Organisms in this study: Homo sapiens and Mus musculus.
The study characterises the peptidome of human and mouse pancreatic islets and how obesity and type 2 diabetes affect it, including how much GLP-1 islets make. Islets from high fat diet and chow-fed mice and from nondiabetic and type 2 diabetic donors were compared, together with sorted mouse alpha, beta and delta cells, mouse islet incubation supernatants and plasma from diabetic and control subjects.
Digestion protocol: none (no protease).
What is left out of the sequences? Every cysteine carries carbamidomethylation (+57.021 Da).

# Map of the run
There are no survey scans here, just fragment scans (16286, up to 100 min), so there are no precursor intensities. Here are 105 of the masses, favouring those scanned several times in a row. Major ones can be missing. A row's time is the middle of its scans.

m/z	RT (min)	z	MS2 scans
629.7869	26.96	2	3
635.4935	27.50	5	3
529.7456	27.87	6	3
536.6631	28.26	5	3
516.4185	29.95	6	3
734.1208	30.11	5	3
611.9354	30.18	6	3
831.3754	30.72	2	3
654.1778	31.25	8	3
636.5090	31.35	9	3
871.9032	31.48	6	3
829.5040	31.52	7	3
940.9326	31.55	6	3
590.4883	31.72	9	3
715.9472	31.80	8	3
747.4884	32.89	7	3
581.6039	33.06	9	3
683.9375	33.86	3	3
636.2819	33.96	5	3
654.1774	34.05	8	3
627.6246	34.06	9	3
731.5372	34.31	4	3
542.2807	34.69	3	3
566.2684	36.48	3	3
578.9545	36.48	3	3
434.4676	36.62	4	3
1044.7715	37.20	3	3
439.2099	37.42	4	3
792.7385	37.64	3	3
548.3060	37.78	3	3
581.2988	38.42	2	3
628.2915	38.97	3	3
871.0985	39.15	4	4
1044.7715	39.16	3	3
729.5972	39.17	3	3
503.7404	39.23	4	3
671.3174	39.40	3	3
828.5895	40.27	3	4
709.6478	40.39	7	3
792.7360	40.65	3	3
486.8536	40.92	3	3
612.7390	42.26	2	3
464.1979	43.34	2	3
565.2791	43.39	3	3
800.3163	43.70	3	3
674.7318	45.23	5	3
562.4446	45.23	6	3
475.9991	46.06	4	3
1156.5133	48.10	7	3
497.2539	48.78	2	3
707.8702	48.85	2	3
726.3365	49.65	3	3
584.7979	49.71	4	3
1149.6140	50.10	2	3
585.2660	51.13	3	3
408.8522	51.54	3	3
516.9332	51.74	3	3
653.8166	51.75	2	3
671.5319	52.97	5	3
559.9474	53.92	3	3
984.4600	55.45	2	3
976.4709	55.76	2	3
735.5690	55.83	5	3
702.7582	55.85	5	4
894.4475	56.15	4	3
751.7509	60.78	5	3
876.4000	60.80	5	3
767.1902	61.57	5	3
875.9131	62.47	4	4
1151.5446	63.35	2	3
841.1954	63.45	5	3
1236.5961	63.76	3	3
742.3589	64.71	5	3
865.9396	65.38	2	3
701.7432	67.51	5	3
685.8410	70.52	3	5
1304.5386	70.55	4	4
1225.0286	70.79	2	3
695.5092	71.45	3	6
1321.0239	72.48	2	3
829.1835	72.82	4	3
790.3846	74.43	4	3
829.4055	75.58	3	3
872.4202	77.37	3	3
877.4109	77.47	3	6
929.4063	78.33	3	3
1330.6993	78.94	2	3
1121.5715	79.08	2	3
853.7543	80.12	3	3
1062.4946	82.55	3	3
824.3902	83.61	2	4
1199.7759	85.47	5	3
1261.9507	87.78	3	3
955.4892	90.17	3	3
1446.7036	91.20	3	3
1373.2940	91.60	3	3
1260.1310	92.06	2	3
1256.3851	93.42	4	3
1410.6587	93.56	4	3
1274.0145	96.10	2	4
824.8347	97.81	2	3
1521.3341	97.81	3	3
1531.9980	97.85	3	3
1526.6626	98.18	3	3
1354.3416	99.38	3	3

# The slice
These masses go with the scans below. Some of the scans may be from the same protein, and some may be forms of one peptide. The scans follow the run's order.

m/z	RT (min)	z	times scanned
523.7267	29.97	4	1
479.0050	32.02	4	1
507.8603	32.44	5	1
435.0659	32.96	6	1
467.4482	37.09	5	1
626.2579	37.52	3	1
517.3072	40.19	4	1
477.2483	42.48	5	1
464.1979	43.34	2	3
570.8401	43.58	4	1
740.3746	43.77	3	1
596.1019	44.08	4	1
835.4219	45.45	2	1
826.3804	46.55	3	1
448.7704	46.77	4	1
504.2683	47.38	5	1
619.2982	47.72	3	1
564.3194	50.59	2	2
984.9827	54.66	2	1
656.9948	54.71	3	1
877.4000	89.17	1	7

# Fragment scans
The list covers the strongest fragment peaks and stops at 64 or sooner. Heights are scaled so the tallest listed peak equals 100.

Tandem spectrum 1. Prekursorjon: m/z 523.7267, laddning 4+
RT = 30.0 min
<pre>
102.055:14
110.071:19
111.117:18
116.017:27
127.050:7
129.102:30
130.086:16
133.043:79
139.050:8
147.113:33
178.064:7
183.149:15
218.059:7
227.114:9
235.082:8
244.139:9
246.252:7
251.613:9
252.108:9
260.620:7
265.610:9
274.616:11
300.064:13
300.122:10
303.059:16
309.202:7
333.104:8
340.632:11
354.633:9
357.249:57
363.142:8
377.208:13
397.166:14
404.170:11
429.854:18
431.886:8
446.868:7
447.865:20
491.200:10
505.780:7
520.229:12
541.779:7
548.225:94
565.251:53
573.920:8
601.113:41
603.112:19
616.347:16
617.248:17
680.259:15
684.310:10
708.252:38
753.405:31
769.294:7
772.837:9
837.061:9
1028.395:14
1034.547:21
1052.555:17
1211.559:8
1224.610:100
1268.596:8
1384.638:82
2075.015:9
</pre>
Rank 1: SRCSGCCGDEGLHCVPIK (confidence 0.99)
Source protein: Placenta growth factor (Pgf, P49764, Mus musculus)
Matched peaks: 102.055 (Imm-E); 110.071 (Imm-H); 129.102 (y1-H2O+); 130.086 (y1-NH3+); 133.043 (Imm-C(cam)); 147.113 (y1+); 218.059 (internal-GC); 227.114 (b2-NH3+); 244.139 (b2+); 265.610 (b5-H2O++); 274.616 (b5++); 354.633 (b6++); 357.249 (y3+); 377.208 (y6++); 397.166 (internal-HCV); 404.170 (b3+); 491.200 (b4+); 520.229 (a5+); 548.225 (b5+); 616.347 (y5+); 680.259 (a6+); 684.310 (y12-NH3++); 708.252 (b6+); 753.405 (y6+); 772.837 (y13++); 1034.547 (y9-H2O+); 1052.555 (y9+); 1224.610 (y11+); 1384.638 (y12+)

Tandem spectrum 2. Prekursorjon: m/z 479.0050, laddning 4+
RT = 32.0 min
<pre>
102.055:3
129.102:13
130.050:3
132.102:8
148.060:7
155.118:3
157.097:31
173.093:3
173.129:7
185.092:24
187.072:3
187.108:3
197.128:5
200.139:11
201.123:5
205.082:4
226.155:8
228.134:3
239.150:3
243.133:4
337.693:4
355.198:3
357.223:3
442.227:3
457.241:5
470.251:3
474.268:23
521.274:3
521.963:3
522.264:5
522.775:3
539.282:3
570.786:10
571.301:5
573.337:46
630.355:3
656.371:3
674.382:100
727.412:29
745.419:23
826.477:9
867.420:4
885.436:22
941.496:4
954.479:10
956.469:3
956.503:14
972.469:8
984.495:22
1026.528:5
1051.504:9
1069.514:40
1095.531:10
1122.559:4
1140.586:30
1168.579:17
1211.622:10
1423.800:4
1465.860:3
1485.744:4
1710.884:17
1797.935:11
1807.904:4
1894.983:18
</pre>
Rank 1: PSPKESKEADVATVRLGE (confidence 0.99)
Source protein: Secretogranin-1 (Chgb, P16014, Mus musculus)
Matched peaks: 102.055 (Imm-E); 130.050 (y1-H2O+); 148.060 (y1+); 157.097 (a2+); 173.093 (internal-AT); 173.129 (internal-TV-CO); 185.092 (b2+); 187.072 (y2-H2O+); 201.123 (internal-TV); 205.082 (y2+); 226.155 (internal-PK); 337.693 (y6++); 355.198 (internal-PKE); 357.223 (internal-TVR); 442.227 (b8++); 457.241 (y4-NH3+); 474.268 (y4+); 521.274 (b5-H2O+); 539.282 (b5+); 571.301 (y11-H2O++); 573.337 (y5+); 656.371 (y6-H2O+); 674.382 (y6+); 727.412 (y7-H2O+); 745.419 (y7+); 826.477 (y8-H2O+); 941.496 (y9-H2O+); 954.479 (b9+); 1051.504 (b10-H2O+); 1069.514 (b10+); 1140.586 (a11+); 1168.579 (b11+); 1485.744 (y14-H2O+); 1710.884 (y16-H2O+); 1797.935 (y17-H2O+)

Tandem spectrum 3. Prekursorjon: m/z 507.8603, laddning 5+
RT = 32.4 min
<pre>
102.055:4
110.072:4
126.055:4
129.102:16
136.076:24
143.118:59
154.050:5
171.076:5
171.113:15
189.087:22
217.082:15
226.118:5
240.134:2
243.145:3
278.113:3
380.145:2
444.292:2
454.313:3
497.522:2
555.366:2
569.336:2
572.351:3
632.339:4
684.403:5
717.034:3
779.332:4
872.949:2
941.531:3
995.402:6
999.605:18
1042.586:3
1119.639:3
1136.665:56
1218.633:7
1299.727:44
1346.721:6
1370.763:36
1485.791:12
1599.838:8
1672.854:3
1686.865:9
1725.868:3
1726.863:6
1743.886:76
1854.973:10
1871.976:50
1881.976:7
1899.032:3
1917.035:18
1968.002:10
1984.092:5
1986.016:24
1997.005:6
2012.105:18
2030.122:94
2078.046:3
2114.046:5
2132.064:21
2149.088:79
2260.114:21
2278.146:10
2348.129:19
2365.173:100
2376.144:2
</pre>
Rank 1: AVSEYNKGSNDAYHSRAIQVVRA (confidence 0.99)
Source protein: Cystatin-C (Cst3, P21460, Mus musculus)
Matched peaks: 102.055 (Imm-E); 110.072 (Imm-H); 136.076 (Imm-Y); 143.118 (a2+); 171.113 (b2+); 189.087 (internal-SE-CO); 217.082 (internal-SE); 240.134 (b3-H2O+); 243.145 (internal-NK); 278.113 (internal-YN); 380.145 (internal-SEY); 444.292 (y4+); 572.351 (y5+); 717.034 (y19+++); 999.605 (y9+); 1119.639 (y10-NH3+); 1136.665 (y10+); 1299.727 (y11+); 1370.763 (y12+); 1485.791 (y13+); 1599.838 (y14+); 1686.865 (y15+); 1725.868 (y16-H2O+); 1726.863 (y16-NH3+); 1743.886 (y16+); 1871.976 (y17+); 1968.002 (y18-H2O+); 1986.016 (y18+); 2132.064 (y19-NH3+); 2149.088 (y19+); 2260.114 (y20-H2O+); 2278.146 (y20+); 2348.129 (y21-NH3+); 2365.173 (y21+)
Likely interfering peptide: LRAITEKETVEKERQSI (4+, m/z 508.29): 454.313 (b4+); 632.339 (y5+); 684.403 (b6+); 1042.586 (b9+); 1218.633 (y10+); 1346.721 (y11+); 1899.032 (b16+); 1917.035 (y16+)

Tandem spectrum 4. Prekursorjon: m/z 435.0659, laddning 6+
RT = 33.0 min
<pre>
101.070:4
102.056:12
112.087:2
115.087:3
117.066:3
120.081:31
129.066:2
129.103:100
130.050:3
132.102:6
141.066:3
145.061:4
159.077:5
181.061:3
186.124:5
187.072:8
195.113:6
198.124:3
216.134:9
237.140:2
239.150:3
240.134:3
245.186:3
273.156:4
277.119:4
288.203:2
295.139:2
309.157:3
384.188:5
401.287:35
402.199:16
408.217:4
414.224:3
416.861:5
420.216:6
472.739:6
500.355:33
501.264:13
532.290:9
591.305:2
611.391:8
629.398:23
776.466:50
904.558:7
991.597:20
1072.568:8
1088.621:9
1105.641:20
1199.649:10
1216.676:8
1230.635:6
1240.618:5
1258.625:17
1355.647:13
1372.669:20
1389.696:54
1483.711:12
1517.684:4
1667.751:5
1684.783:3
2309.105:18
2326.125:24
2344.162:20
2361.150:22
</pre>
Rank 1: SGKEVKGEEKGENQNSKFEVRLL (confidence 0.99)
Source protein: Secretogranin-1 (Chgb, P16014, Mus musculus)
Matched peaks: 101.070 (Imm-Q); 102.056 (Imm-E); 112.087 (Imm-R-NH3); 117.066 (a2+); 120.081 (Imm-F); 132.102 (y1+); 145.061 (b2+); 159.077 (internal-GE-CO); 186.124 (internal-GK); 187.072 (internal-GE); 198.124 (internal-SK-H2O); 216.134 (internal-SK); 245.186 (y2+); 273.156 (b3+); 277.119 (internal-FE); 384.188 (b4-H2O+); 401.287 (y3+); 402.199 (b4+); 408.217 (b8++); 420.216 (b12+++); 472.739 (b9++); 500.355 (y4+); 501.264 (b5+); 532.290 (internal-FEVR); 611.391 (y5-H2O+); 629.398 (y5+); 776.466 (y6+); 904.558 (y7+); 991.597 (y8+); 1072.568 (b10+); 1088.621 (y9-NH3+); 1105.641 (y9+); 1216.676 (y10-NH3+); 1230.635 (a12+); 1240.618 (b12-H2O+); 1258.625 (b12+); 1355.647 (b13-NH3+); 1372.669 (b13+); 1483.711 (b14-NH3+); 1684.783 (b16-NH3+); 2344.162 (b21-NH3+); 2361.150 (b21+)

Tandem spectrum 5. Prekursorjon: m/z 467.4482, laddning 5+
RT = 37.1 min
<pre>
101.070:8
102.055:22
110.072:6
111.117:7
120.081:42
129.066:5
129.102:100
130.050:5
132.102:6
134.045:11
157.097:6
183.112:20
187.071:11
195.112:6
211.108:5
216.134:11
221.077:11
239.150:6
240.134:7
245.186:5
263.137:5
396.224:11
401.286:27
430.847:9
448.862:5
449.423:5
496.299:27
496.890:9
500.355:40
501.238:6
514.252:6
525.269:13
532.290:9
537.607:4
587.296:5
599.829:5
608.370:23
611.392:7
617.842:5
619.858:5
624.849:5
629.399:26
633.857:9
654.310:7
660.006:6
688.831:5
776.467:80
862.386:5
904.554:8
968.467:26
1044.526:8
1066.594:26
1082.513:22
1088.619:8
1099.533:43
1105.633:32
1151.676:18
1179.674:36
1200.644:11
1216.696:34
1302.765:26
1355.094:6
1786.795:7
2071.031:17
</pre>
Against scan 4, this peptide measures about 272.15 Da lighter. Recurring here: that scan's y1+, y2+, y3+, y4+, y5+, y6+, y7+ and y9+.
Rank 1: EVKGEEKGENQNSKFEVRLL (confidence 0.90)
Source protein: Secretogranin-1 (Chgb, P16014, Mus musculus)
Matched peaks: 101.070 (Imm-Q); 102.055 (a1+); 120.081 (Imm-F); 132.102 (y1+); 187.071 (internal-GE); 211.108 (b2-H2O+); 216.134 (internal-SK); 245.186 (y2+); 263.137 (b5-H2O++); 396.224 (b4-H2O+); 401.286 (y3+); 496.299 (y8++); 500.355 (y4+); 525.269 (b5-H2O+); 532.290 (internal-FEVR); 611.392 (y5-H2O+); 629.399 (y5+); 654.310 (b6-H2O+); 776.467 (y6+); 904.554 (y7+); 968.467 (b9-H2O+); 1082.513 (b10-H2O+); 1105.633 (y9+); 2071.031 (b18-H2O+)

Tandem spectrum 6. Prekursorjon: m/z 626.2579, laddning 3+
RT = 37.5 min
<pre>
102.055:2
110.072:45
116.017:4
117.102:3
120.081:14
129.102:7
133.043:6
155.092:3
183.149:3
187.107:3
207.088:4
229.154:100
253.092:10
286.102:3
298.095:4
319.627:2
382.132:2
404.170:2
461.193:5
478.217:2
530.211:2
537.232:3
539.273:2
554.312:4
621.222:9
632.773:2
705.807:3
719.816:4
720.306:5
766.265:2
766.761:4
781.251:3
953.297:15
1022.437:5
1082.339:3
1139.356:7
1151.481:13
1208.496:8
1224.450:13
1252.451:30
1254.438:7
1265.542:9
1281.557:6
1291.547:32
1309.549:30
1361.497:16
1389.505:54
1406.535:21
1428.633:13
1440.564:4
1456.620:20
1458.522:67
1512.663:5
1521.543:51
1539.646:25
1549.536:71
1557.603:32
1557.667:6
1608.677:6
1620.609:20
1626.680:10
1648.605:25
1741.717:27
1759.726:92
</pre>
Rank 1: RCSGCCGDEGLHCVPI (confidence 0.99)
Source protein: Placenta growth factor (Pgf, P49764, Mus musculus)
Matched peaks: 102.055 (Imm-E); 110.072 (Imm-H); 133.043 (Imm-C(cam)); 229.154 (y2+); 404.170 (b3+); 461.193 (b4+); 621.222 (b5+); 766.265 (b13-H2O++); 766.761 (b13-NH3++); 781.251 (b6+); 953.297 (b8+); 1082.339 (b9+); 1139.356 (b10+); 1224.450 (a11+); 1252.451 (b11+); 1389.505 (b12+); 1521.543 (a13+); 1549.536 (b13+); 1620.609 (a14+); 1648.605 (b14+)

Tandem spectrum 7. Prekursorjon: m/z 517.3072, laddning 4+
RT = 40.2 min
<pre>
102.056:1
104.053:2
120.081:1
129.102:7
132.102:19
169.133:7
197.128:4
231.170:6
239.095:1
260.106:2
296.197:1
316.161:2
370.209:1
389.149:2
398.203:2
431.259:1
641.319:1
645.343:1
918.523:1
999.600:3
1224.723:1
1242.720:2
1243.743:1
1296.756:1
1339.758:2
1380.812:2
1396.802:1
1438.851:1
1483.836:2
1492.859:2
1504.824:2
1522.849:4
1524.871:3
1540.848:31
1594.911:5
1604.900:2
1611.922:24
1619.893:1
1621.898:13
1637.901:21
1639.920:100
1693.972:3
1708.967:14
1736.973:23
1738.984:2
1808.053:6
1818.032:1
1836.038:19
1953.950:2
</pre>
Rank 1: MQEKKKLIKDPGSGVPVVL (confidence 0.99)
Source protein: Peptidyl-glycine alpha-amidating monooxygenase (Pam, P97467, Mus musculus)
Matched peaks: 102.056 (Imm-E); 104.053 (Imm-M); 132.102 (y1+); 169.133 (internal-VP-CO); 197.128 (internal-VP); 231.170 (y2+); 260.106 (b2+); 296.197 (internal-VPV); 389.149 (b3+); 398.203 (internal-KDPG); 645.343 (b5+); 918.523 (b17++); 999.600 (b8+); 1224.723 (b10-H2O+); 1242.720 (b10+); 1396.802 (b12+); 1483.836 (b13+); 1522.849 (b14-H2O+); 1540.848 (b14+); 1611.922 (a15+); 1621.898 (b15-H2O+); 1639.920 (b15+); 1708.967 (a16+); 1736.973 (b16+); 1808.053 (a17+); 1818.032 (b17-H2O+); 1836.038 (b17+)

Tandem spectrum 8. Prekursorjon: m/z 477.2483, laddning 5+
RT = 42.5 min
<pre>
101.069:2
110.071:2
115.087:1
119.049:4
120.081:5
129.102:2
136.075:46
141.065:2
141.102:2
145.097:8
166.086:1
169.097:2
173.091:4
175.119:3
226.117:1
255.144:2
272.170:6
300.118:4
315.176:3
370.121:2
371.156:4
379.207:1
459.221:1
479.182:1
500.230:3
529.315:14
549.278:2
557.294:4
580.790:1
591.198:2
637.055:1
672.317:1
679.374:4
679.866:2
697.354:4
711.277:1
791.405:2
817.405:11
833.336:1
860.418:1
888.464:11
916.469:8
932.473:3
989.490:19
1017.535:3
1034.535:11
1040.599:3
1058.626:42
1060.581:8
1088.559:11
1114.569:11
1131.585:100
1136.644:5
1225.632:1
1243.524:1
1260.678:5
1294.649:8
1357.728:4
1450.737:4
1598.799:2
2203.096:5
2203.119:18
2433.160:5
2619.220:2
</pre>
Rank 1: TAPQHHLFGVYPSRLENYPR (confidence 0.99)
Source protein: Pappalysin 2 (Pappa2, E9PZ87, Mus musculus)
Matched peaks: 110.071 (Imm-H); 120.081 (Imm-F); 136.075 (Imm-Y); 141.102 (internal-AP-CO); 145.097 (a2+); 169.097 (internal-AP); 173.091 (b2+); 175.119 (y1+); 226.117 (internal-PQ); 255.144 (y2-NH3+); 272.170 (y2+); 549.278 (y4+); 557.294 (y9-H2O++); 672.317 (b6+); 791.405 (y6+); 932.473 (b8+); 989.490 (b9+); 1034.535 (y8+); 1088.559 (b10+); 1114.569 (y9-NH3+); 1131.585 (y9+); 1294.649 (y10+); 1450.737 (y12+)

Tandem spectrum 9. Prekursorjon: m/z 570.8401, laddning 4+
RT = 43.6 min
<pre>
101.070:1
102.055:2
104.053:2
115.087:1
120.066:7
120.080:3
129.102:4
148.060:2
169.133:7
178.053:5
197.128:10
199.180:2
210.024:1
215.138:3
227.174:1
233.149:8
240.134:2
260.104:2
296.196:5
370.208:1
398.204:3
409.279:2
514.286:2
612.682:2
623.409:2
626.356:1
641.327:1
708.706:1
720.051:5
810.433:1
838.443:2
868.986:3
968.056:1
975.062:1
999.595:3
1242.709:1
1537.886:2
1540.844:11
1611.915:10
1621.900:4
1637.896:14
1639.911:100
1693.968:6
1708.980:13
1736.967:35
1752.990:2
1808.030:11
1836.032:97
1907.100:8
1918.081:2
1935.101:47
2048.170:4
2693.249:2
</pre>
Compared with scan 7, the neutral mass is about 214.13 Da heavier. Shared peaks include scan 7's b2+, b8+, b10+, b14+, b15+, b16+ and b17+.
Rank 1: MQEKKKLIKDPGSGVPVVLIT (confidence 0.99)
Source protein: Peptidyl-glycine alpha-amidating monooxygenase (Pam, P97467, Mus musculus)
Matched peaks: 101.070 (Imm-Q); 102.055 (y1-H2O+); 104.053 (Imm-M); 120.066 (y1+); 169.133 (internal-VP-CO); 197.128 (internal-VP); 199.180 (internal-LI-CO); 215.138 (y2-H2O+); 227.174 (internal-LI); 233.149 (y2+); 260.104 (b2+); 296.196 (internal-VPV); 398.204 (internal-KDPG); 409.279 (internal-PVVL); 514.286 (b14+++); 612.682 (b17+++); 623.409 (y6-H2O+); 868.986 (b16++); 968.056 (b18++); 999.595 (b8+); 1242.709 (b10+); 1540.844 (b14+); 1611.915 (a15+); 1621.900 (b15-H2O+); 1639.911 (b15+); 1708.980 (a16+); 1736.967 (b16+); 1808.030 (a17+); 1836.032 (b17+); 1907.100 (a18+); 1918.081 (b18-NH3+); 1935.101 (b18+); 2048.170 (b19+)

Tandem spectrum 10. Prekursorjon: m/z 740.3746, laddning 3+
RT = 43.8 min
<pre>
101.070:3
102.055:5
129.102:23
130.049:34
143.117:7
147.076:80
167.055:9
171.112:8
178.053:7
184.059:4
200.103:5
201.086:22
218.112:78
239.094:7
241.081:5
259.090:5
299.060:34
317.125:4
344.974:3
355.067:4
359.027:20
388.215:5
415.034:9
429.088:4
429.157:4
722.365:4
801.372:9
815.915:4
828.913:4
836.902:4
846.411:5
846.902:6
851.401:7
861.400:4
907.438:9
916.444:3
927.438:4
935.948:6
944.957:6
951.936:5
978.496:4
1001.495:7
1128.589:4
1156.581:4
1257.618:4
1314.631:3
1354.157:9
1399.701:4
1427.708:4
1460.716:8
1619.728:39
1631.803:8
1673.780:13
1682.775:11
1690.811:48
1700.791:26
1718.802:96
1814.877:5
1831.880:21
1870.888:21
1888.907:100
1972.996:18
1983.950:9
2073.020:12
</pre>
Rank 1: EESTKTGNAGSRLACGVIGIAQ (confidence 0.90)
Source protein: Superoxide dismutase [Cu-Zn] (Sod1, P08228, Mus musculus)
Matched peaks: 101.070 (Imm-Q); 102.055 (a1+); 130.049 (y1-NH3+); 143.117 (internal-IG-CO); 147.076 (y1+); 171.112 (internal-IG); 200.103 (y2-H2O+); 201.086 (y2-NH3+); 218.112 (y2+); 241.081 (b2-H2O+); 259.090 (b2+); 317.125 (internal-CGV); 388.215 (y4+); 429.157 (b4-H2O+); 801.372 (b16-H2O++); 907.438 (b18-H2O++); 916.444 (b18++); 935.948 (b19-H2O++); 944.957 (b19++); 1001.495 (b20++); 1314.631 (b13-NH3+); 1619.728 (b16+); 1690.811 (a17+); 1700.791 (b17-H2O+); 1718.802 (b17+); 1831.880 (b18+); 1870.888 (b19-H2O+); 1888.907 (b19+); 2073.020 (b21+)

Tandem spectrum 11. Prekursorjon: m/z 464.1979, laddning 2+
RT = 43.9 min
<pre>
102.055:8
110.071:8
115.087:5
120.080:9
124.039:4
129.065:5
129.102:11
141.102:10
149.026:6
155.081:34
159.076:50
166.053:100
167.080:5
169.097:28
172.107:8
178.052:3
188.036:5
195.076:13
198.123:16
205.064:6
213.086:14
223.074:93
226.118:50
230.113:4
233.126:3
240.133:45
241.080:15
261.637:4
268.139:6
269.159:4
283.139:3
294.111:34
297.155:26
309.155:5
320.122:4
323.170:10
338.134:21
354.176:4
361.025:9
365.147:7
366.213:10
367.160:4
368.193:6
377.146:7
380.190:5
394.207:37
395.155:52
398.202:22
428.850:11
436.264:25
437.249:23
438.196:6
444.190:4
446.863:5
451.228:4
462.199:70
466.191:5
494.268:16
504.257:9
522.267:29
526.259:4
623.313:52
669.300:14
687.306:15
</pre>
Rank 1: (-17.03)-QEPGAPAAGM(+15.99) (confidence 0.99)
Source protein: Carboxypeptidase E (Cpe, Q00493, Mus musculus)
Matched peaks: 102.055 (Imm-E); 159.076 (y2-CH4SO+); 166.053 (y1+); 205.064 (y2-H2O+); 213.086 (a2+); 223.074 (y2+); 226.118 (internal-PGA); 230.113 (y3-CH4SO+); 240.133 (internal-APA); 241.080 (b2+); 294.111 (y3+); 297.155 (internal-GAPA); 320.122 (b3-H2O+); 323.170 (internal-PGAP); 338.134 (b3+); 365.147 (y4+); 367.160 (a4+); 377.146 (b4-H2O+); 394.207 (internal-PGAPA); 395.155 (b4+); 398.202 (y5-CH4SO+); 438.196 (a5+); 462.199 (y5+); 466.191 (b5+); 526.259 (y7-CH4SO+); 623.313 (y8-CH4SO+); 687.306 (y8+)

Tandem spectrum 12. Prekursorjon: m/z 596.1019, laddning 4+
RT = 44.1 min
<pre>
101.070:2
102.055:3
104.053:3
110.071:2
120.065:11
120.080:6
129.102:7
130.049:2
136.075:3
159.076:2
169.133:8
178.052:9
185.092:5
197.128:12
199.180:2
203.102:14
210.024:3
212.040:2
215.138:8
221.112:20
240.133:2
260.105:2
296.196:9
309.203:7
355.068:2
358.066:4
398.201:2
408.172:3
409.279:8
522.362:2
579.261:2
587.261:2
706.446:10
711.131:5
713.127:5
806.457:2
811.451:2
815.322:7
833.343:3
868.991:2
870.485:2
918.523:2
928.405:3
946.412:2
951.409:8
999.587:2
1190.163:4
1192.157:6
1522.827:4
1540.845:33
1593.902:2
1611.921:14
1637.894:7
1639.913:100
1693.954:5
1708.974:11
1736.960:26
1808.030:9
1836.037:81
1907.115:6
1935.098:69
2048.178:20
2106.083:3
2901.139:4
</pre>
Compared with scan 9, the neutral mass is about 101.05 Da heavier. Recurring here: scan 9's b14+, b15+, b16+, b16++, b17+, b18+, b19+ and y1+.
Rank 1: MQEKKKLIKDPGSGVPVVLITT (confidence 0.90)
Source protein: Peptidyl-glycine alpha-amidating monooxygenase (Pam, P97467, Mus musculus)
Matched peaks: 101.070 (Imm-Q); 102.055 (y1-H2O+); 104.053 (Imm-M); 120.065 (y1+); 169.133 (internal-VP-CO); 197.128 (internal-VP); 203.102 (y2-H2O+); 215.138 (internal-IT); 221.112 (y2+); 260.105 (b2+); 296.196 (internal-VPV); 398.201 (internal-KDPG); 409.279 (internal-PVVL); 522.362 (internal-PVVLI); 811.451 (b15-H2O++); 868.991 (b16++); 918.523 (b17++); 999.587 (b8+); 1522.827 (b14-H2O+); 1540.845 (b14+); 1611.921 (a15+); 1639.913 (b15+); 1708.974 (a16+); 1736.960 (b16+); 1808.030 (a17+); 1836.037 (b17+); 1907.115 (a18+); 1935.098 (b18+); 2048.178 (b19+)

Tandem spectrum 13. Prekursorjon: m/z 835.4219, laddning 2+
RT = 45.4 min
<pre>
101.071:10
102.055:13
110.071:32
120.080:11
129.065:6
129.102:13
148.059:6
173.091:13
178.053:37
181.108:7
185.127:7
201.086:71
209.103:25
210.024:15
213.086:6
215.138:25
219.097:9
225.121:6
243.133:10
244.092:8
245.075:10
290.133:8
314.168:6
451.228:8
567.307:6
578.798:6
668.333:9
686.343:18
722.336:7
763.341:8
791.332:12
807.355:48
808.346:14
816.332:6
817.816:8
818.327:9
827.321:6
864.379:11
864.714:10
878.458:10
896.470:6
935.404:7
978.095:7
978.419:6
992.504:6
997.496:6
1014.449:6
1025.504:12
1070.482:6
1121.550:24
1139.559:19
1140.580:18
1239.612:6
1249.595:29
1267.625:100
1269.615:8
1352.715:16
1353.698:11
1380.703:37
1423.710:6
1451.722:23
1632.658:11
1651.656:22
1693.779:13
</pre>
Rank 1: ELSAERPLNEQIAEA (confidence 0.99)
Source protein: Secretogranin-3 (Scg3, P47867, Mus musculus)
Matched peaks: 101.071 (Imm-Q); 102.055 (a1+); 185.127 (internal-IA); 201.086 (y2-H2O+); 215.138 (a2+); 219.097 (y2+); 225.121 (b2-H2O+); 243.133 (b2+); 244.092 (internal-NE); 290.133 (y3+); 314.168 (internal-IAE); 668.333 (b6-H2O+); 686.343 (b6+); 878.458 (b8-H2O+); 896.470 (b8+); 992.504 (b9-H2O+); 1121.550 (b10-H2O+); 1139.559 (b10+); 1140.580 (y10+); 1249.595 (b11-H2O+); 1267.625 (b11+); 1352.715 (a12+); 1380.703 (b12+); 1451.722 (b13+)

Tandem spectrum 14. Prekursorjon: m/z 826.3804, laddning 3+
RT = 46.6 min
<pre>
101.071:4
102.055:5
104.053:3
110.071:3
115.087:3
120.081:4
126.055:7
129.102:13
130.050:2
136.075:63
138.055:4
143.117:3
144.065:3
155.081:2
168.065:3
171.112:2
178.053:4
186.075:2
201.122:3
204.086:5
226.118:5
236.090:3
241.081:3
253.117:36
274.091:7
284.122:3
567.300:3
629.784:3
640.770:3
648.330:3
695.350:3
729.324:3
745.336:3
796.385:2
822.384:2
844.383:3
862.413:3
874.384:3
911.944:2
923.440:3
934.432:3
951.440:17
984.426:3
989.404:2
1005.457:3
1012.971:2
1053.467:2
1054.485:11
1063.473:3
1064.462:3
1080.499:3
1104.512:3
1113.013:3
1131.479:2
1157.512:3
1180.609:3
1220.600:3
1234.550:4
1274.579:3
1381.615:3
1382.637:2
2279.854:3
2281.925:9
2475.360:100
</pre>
Rank 1: KVQYESSEPADFKVDEDGTVYA (confidence 0.90)
Source protein: Cadherin-2 (Cdh2, P15116, Mus musculus)
Matched peaks: 101.071 (Imm-Q); 102.055 (Imm-E); 120.081 (Imm-F); 136.075 (Imm-Y); 253.117 (y2+); 284.122 (internal-PAD); 648.330 (b5+); 796.385 (b14-NH3++); 822.384 (b7+); 862.413 (b15++); 923.440 (a8+); 951.440 (b8+); 984.426 (b17++); 1012.971 (b18++); 1054.485 (b19-H2O++); 1063.473 (b19++); 1104.512 (b20-NH3++); 1113.013 (b20++); 1234.550 (b11+); 1381.615 (b12+)

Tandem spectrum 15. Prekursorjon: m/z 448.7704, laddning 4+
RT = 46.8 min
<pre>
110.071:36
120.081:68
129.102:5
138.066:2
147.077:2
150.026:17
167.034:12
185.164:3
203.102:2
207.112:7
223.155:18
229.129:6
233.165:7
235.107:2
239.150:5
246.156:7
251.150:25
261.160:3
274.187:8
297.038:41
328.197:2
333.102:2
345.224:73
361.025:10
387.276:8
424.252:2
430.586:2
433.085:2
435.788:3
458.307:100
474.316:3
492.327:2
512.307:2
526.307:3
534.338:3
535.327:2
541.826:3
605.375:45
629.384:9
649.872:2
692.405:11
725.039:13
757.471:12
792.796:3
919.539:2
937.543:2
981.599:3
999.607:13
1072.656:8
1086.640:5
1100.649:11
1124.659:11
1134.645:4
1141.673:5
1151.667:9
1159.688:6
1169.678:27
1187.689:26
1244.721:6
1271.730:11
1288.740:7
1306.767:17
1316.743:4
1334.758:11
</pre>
Rank 1: HLKLHKLETSFLVRA (confidence 0.99)
Source protein: Cadherin-1 (Cdh1, P09803, Mus musculus)
Matched peaks: 110.071 (Imm-H); 120.081 (Imm-F); 207.112 (internal-SF-CO); 223.155 (a2+); 229.129 (y2-NH3+); 233.165 (internal-FL-CO); 235.107 (internal-SF); 246.156 (y2+); 251.150 (b2+); 261.160 (internal-FL); 328.197 (y3-NH3+); 345.224 (y3+); 435.788 (b7++); 458.307 (y4+); 474.316 (b4-H2O+); 492.327 (b4+); 541.826 (b9-H2O++); 605.375 (y5+); 629.384 (b5+); 692.405 (y6+); 757.471 (b6+); 981.599 (b8-H2O+); 999.607 (b8+); 1072.656 (a9+); 1100.649 (b9+); 1159.688 (a10+); 1169.678 (b10-H2O+); 1187.689 (b10+); 1306.767 (a11+); 1316.743 (b11-H2O+); 1334.758 (b11+)

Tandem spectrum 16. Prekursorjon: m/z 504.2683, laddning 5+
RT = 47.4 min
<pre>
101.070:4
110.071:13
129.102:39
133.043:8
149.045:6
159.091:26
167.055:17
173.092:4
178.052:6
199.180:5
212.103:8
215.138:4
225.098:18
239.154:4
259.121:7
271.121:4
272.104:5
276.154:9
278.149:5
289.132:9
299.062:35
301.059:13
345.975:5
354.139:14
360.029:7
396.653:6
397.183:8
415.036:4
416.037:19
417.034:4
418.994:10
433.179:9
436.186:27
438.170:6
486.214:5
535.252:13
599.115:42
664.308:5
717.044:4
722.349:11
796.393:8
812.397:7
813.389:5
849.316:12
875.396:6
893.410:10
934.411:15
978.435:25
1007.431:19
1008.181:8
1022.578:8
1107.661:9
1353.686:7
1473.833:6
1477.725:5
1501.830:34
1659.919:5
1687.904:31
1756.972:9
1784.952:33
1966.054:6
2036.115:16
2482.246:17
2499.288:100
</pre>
Rank 1: SHEWKKLILTQHWPPTVCKE (confidence 0.90)
Source protein: Ribonuclease T2-B (Rnaset2b, C0HKG6, Mus musculus)
Matched peaks: 101.070 (Imm-Q); 110.071 (Imm-H); 133.043 (Imm-C(cam)); 159.091 (Imm-W); 225.098 (b2+); 259.121 (y4-H2O++); 276.154 (y2+); 354.139 (b3+); 436.186 (y3+); 535.252 (y4+); 796.393 (y13-NH3++); 812.397 (y7-H2O+); 813.389 (y7-NH3+); 1022.578 (b8+); 1473.833 (a12+); 1477.725 (y12-H2O+); 1501.830 (b12+); 1659.919 (a13+); 1687.904 (b13+); 1756.972 (a14+); 1784.952 (b14+); 1966.054 (b16-NH3+)

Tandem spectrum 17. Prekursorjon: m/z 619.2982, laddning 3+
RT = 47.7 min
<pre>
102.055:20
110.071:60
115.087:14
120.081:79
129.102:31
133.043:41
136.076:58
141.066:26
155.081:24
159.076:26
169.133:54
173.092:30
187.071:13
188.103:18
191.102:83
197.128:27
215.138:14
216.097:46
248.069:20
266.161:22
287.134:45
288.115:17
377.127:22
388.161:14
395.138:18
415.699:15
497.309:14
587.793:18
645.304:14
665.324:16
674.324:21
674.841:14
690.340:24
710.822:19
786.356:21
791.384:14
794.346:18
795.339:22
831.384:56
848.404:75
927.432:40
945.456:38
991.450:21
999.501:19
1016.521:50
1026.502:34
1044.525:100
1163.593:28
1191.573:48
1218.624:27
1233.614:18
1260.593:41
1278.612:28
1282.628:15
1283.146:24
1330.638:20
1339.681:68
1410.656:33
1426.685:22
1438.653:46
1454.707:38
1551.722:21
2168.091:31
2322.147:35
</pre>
Rank 1: HKFYNTGPVFSCLNTA (confidence 0.99)
Source protein: Urocortin-3 (Ucn3, Q924A4, Mus musculus)
Matched peaks: 110.071 (Imm-H); 120.081 (Imm-F); 133.043 (Imm-C(cam)); 136.076 (Imm-Y); 141.066 (internal-TG-H2O); 155.081 (internal-GP); 159.076 (internal-TG); 169.133 (internal-PV-CO); 173.092 (y2-H2O+); 188.103 (internal-NT-CO); 191.102 (y2+); 197.128 (internal-PV); 216.097 (internal-NT); 248.069 (internal-SC); 266.161 (b2+); 287.134 (y3-H2O+); 288.115 (y3-NH3+); 377.127 (internal-FSC-H2O); 388.161 (internal-CLN); 395.138 (internal-FSC); 415.699 (b7-H2O++); 587.793 (b10-NH3++); 690.340 (b5+); 710.822 (b12-H2O++); 791.384 (b6+); 794.346 (y7-H2O+); 795.339 (y7-NH3+); 831.384 (b7-NH3+); 848.404 (b7+); 945.456 (b8+); 991.450 (y9-NH3+); 1044.525 (b9+); 1410.656 (a12+); 1438.653 (b12+)

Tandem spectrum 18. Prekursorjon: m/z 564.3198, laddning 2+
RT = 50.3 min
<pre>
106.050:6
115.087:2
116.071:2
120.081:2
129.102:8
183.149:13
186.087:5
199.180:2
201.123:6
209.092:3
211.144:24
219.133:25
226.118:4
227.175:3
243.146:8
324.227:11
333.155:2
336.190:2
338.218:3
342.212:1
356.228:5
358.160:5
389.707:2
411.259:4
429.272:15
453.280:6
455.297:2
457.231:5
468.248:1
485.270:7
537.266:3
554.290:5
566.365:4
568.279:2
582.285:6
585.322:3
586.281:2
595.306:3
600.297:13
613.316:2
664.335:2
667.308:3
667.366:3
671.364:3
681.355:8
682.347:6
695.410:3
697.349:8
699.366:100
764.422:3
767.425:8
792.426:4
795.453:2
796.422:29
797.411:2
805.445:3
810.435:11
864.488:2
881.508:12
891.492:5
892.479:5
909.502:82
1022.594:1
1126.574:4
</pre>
Rank 1: NKLEDVPLLS (confidence 0.99)
Source protein: Urocortin-3 (Ucn3, Q924A4, Mus musculus)
Matched peaks: 106.050 (y1+); 183.149 (internal-PL-CO); 199.180 (internal-LL-CO); 201.123 (y2-H2O+); 211.144 (internal-PL); 219.133 (y2+); 226.118 (b2-NH3+); 227.175 (internal-LL); 243.146 (b2+); 324.227 (internal-PLL); 338.218 (b3-H2O+); 356.228 (b3+); 358.160 (internal-LED); 389.707 (b7-H2O++); 411.259 (y4-H2O+); 429.272 (y4+); 457.231 (internal-LEDV); 468.248 (b4-NH3+); 485.270 (b4+); 582.285 (b5-H2O+); 600.297 (b5+); 681.355 (b6-H2O+); 682.347 (b6-NH3+); 699.366 (b6+); 796.422 (b7+); 881.508 (a8+); 891.492 (b8-H2O+); 892.479 (b8-NH3+); 909.502 (b8+); 1022.594 (b9+)

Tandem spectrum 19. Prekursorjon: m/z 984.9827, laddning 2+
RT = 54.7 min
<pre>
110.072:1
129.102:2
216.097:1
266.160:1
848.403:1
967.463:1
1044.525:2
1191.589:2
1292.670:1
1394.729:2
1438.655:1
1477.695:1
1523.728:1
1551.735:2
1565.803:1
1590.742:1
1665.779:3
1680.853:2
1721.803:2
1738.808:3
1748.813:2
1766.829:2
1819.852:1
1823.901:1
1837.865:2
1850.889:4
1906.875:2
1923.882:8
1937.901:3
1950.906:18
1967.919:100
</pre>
Against scan 17, this peptide measures about 113.08 Da heavier. Shared peaks include that scan's b2+, b7+, b9+ and b12+.
Rank 1: HKFYNTGPVFSCLNTAL (confidence 0.90)
Source protein: Urocortin-3 (Ucn3, Q924A4, Mus musculus)
Matched peaks: 110.072 (Imm-H); 266.160 (b2+); 848.403 (b7+); 1044.525 (b9+); 1191.589 (b10+); 1438.655 (b12+); 1551.735 (b13+); 1665.779 (b14+); 1748.813 (b15-H2O+); 1766.829 (b15+); 1819.852 (b16-H2O+); 1837.865 (b16+)

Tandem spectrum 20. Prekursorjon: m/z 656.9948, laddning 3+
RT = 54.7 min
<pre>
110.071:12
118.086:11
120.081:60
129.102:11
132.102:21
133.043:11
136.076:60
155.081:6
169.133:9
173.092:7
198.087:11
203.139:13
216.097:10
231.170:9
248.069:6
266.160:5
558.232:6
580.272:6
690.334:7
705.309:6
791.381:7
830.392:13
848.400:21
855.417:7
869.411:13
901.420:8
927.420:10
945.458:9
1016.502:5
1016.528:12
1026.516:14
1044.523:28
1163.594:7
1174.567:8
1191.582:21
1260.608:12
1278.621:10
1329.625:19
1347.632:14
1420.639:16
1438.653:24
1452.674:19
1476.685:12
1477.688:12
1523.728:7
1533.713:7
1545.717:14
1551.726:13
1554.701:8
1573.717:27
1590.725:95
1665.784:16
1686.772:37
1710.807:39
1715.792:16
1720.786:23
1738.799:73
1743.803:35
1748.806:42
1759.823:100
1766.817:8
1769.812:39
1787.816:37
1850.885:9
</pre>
Same neutral mass as scan 19, at another charge and at about the same time. The peaks in common include scan 19's b2+, b7+, b9+, b10+, b12+, b13+, b14+ and b15+.
Rank 1: HKFYNTGPVFSCLNTAL (confidence 0.99)
Source protein: Urocortin-3 (Ucn3, Q924A4, Mus musculus)
Matched peaks: 110.071 (Imm-H); 120.081 (Imm-F); 132.102 (y1+); 133.043 (Imm-C(cam)); 136.076 (Imm-Y); 203.139 (y2+); 266.160 (b2+); 690.334 (b5+); 791.381 (b6+); 830.392 (b7-H2O+); 848.400 (b7+); 945.458 (b8+); 1016.528 (a9+); 1026.516 (b9-H2O+); 1044.523 (b9+); 1163.594 (a10+); 1174.567 (b10-NH3+); 1191.582 (b10+); 1260.608 (b11-H2O+); 1278.621 (b11+); 1420.639 (b12-H2O+); 1438.653 (b12+); 1533.713 (b13-H2O+); 1551.726 (b13+); 1665.784 (b14+); 1686.772 (y15-NH3+); 1748.806 (b15-H2O+); 1766.817 (b15+)

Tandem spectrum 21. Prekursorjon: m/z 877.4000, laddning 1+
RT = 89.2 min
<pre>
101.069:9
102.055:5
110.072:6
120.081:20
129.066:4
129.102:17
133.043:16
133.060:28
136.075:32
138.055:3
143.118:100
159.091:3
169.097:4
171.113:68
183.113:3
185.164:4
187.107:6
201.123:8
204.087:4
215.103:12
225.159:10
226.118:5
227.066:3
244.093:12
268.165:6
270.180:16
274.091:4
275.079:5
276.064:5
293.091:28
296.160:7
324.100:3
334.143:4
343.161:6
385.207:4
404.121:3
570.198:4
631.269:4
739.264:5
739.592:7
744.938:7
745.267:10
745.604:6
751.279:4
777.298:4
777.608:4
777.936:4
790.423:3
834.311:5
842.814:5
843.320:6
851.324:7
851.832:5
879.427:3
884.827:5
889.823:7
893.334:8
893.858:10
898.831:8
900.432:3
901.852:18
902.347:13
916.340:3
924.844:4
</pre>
Rank 1: LGSGSGAGGTGG (confidence 0.60) or SLPSTVCN (confidence 0.15)
More than one peptide fits the precursor and some of the fragments.
Source protein: Myozenin-1 (MYOZ1, Q9NP98, Homo sapiens), if the peptide is right
Matched peaks, assuming the first: 133.060 (y2+); 143.118 (a2+); 171.113 (b2+)

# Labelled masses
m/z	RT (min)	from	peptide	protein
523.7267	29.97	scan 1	SRCSGCCGDEGLHCVPIK	Pgf
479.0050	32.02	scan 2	PSPKESKEADVATVRLGE	Chgb
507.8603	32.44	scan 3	AVSEYNKGSNDAYHSRAIQVVRA	Cst3
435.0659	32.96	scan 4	SGKEVKGEEKGENQNSKFEVRLL	Chgb
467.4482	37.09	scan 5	EVKGEEKGENQNSKFEVRLL	Chgb
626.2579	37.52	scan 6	RCSGCCGDEGLHCVPI	Pgf
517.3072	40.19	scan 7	MQEKKKLIKDPGSGVPVVL	Pam
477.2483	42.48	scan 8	TAPQHHLFGVYPSRLENYPR	Pappa2
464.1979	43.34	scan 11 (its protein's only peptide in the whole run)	(-17.03)-QEPGAPAAGM(+15.99)	Cpe (rests on one peptide)
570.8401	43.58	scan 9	MQEKKKLIKDPGSGVPVVLIT	Pam
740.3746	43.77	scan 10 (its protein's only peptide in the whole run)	EESTKTGNAGSRLACGVIGIAQ	Sod1 (rests on one peptide)
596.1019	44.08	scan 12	MQEKKKLIKDPGSGVPVVLITT	Pam
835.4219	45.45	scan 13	ELSAERPLNEQIAEA	Scg3
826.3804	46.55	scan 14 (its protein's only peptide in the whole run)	KVQYESSEPADFKVDEDGTVYA	Cdh2 (rests on one peptide)
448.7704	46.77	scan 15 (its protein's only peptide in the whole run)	HLKLHKLETSFLVRA	Cdh1 (rests on one peptide)
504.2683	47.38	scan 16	SHEWKKLILTQHWPPTVCKE	Rnaset2b
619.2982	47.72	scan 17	HKFYNTGPVFSCLNTA	Ucn3
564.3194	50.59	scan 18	NKLEDVPLLS	Ucn3
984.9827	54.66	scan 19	HKFYNTGPVFSCLNTAL	Ucn3
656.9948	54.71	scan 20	HKFYNTGPVFSCLNTAL	Ucn3
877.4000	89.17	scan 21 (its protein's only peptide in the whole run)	LGSGSGAGGTGG (uncertain)	MYOZ1, if the peptide is right (rests on one peptide)

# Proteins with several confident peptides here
- Scans 1 and 6: 2 peptides of Placenta growth factor (Pgf, P49764, Mus musculus). These scans cover residues 77-94 of its 158 residues.
- Scans 2, 4 and 5: 3 peptides of Secretogranin-1 (Chgb, P16014, Mus musculus). These scans cover residues 64-86 and 313-330 of its 677 residues.
- Scans 7, 9 and 12: 3 peptides of Peptidyl-glycine alpha-amidating monooxygenase (Pam, P97467, Mus musculus). These scans cover residues 856-877 of its 979 residues.
- Scans 17, 18, 19 and 20: 3 peptides of Urocortin-3 (Ucn3, Q924A4, Mus musculus). These scans cover residues 24-40 and 46-55 of its 164 residues.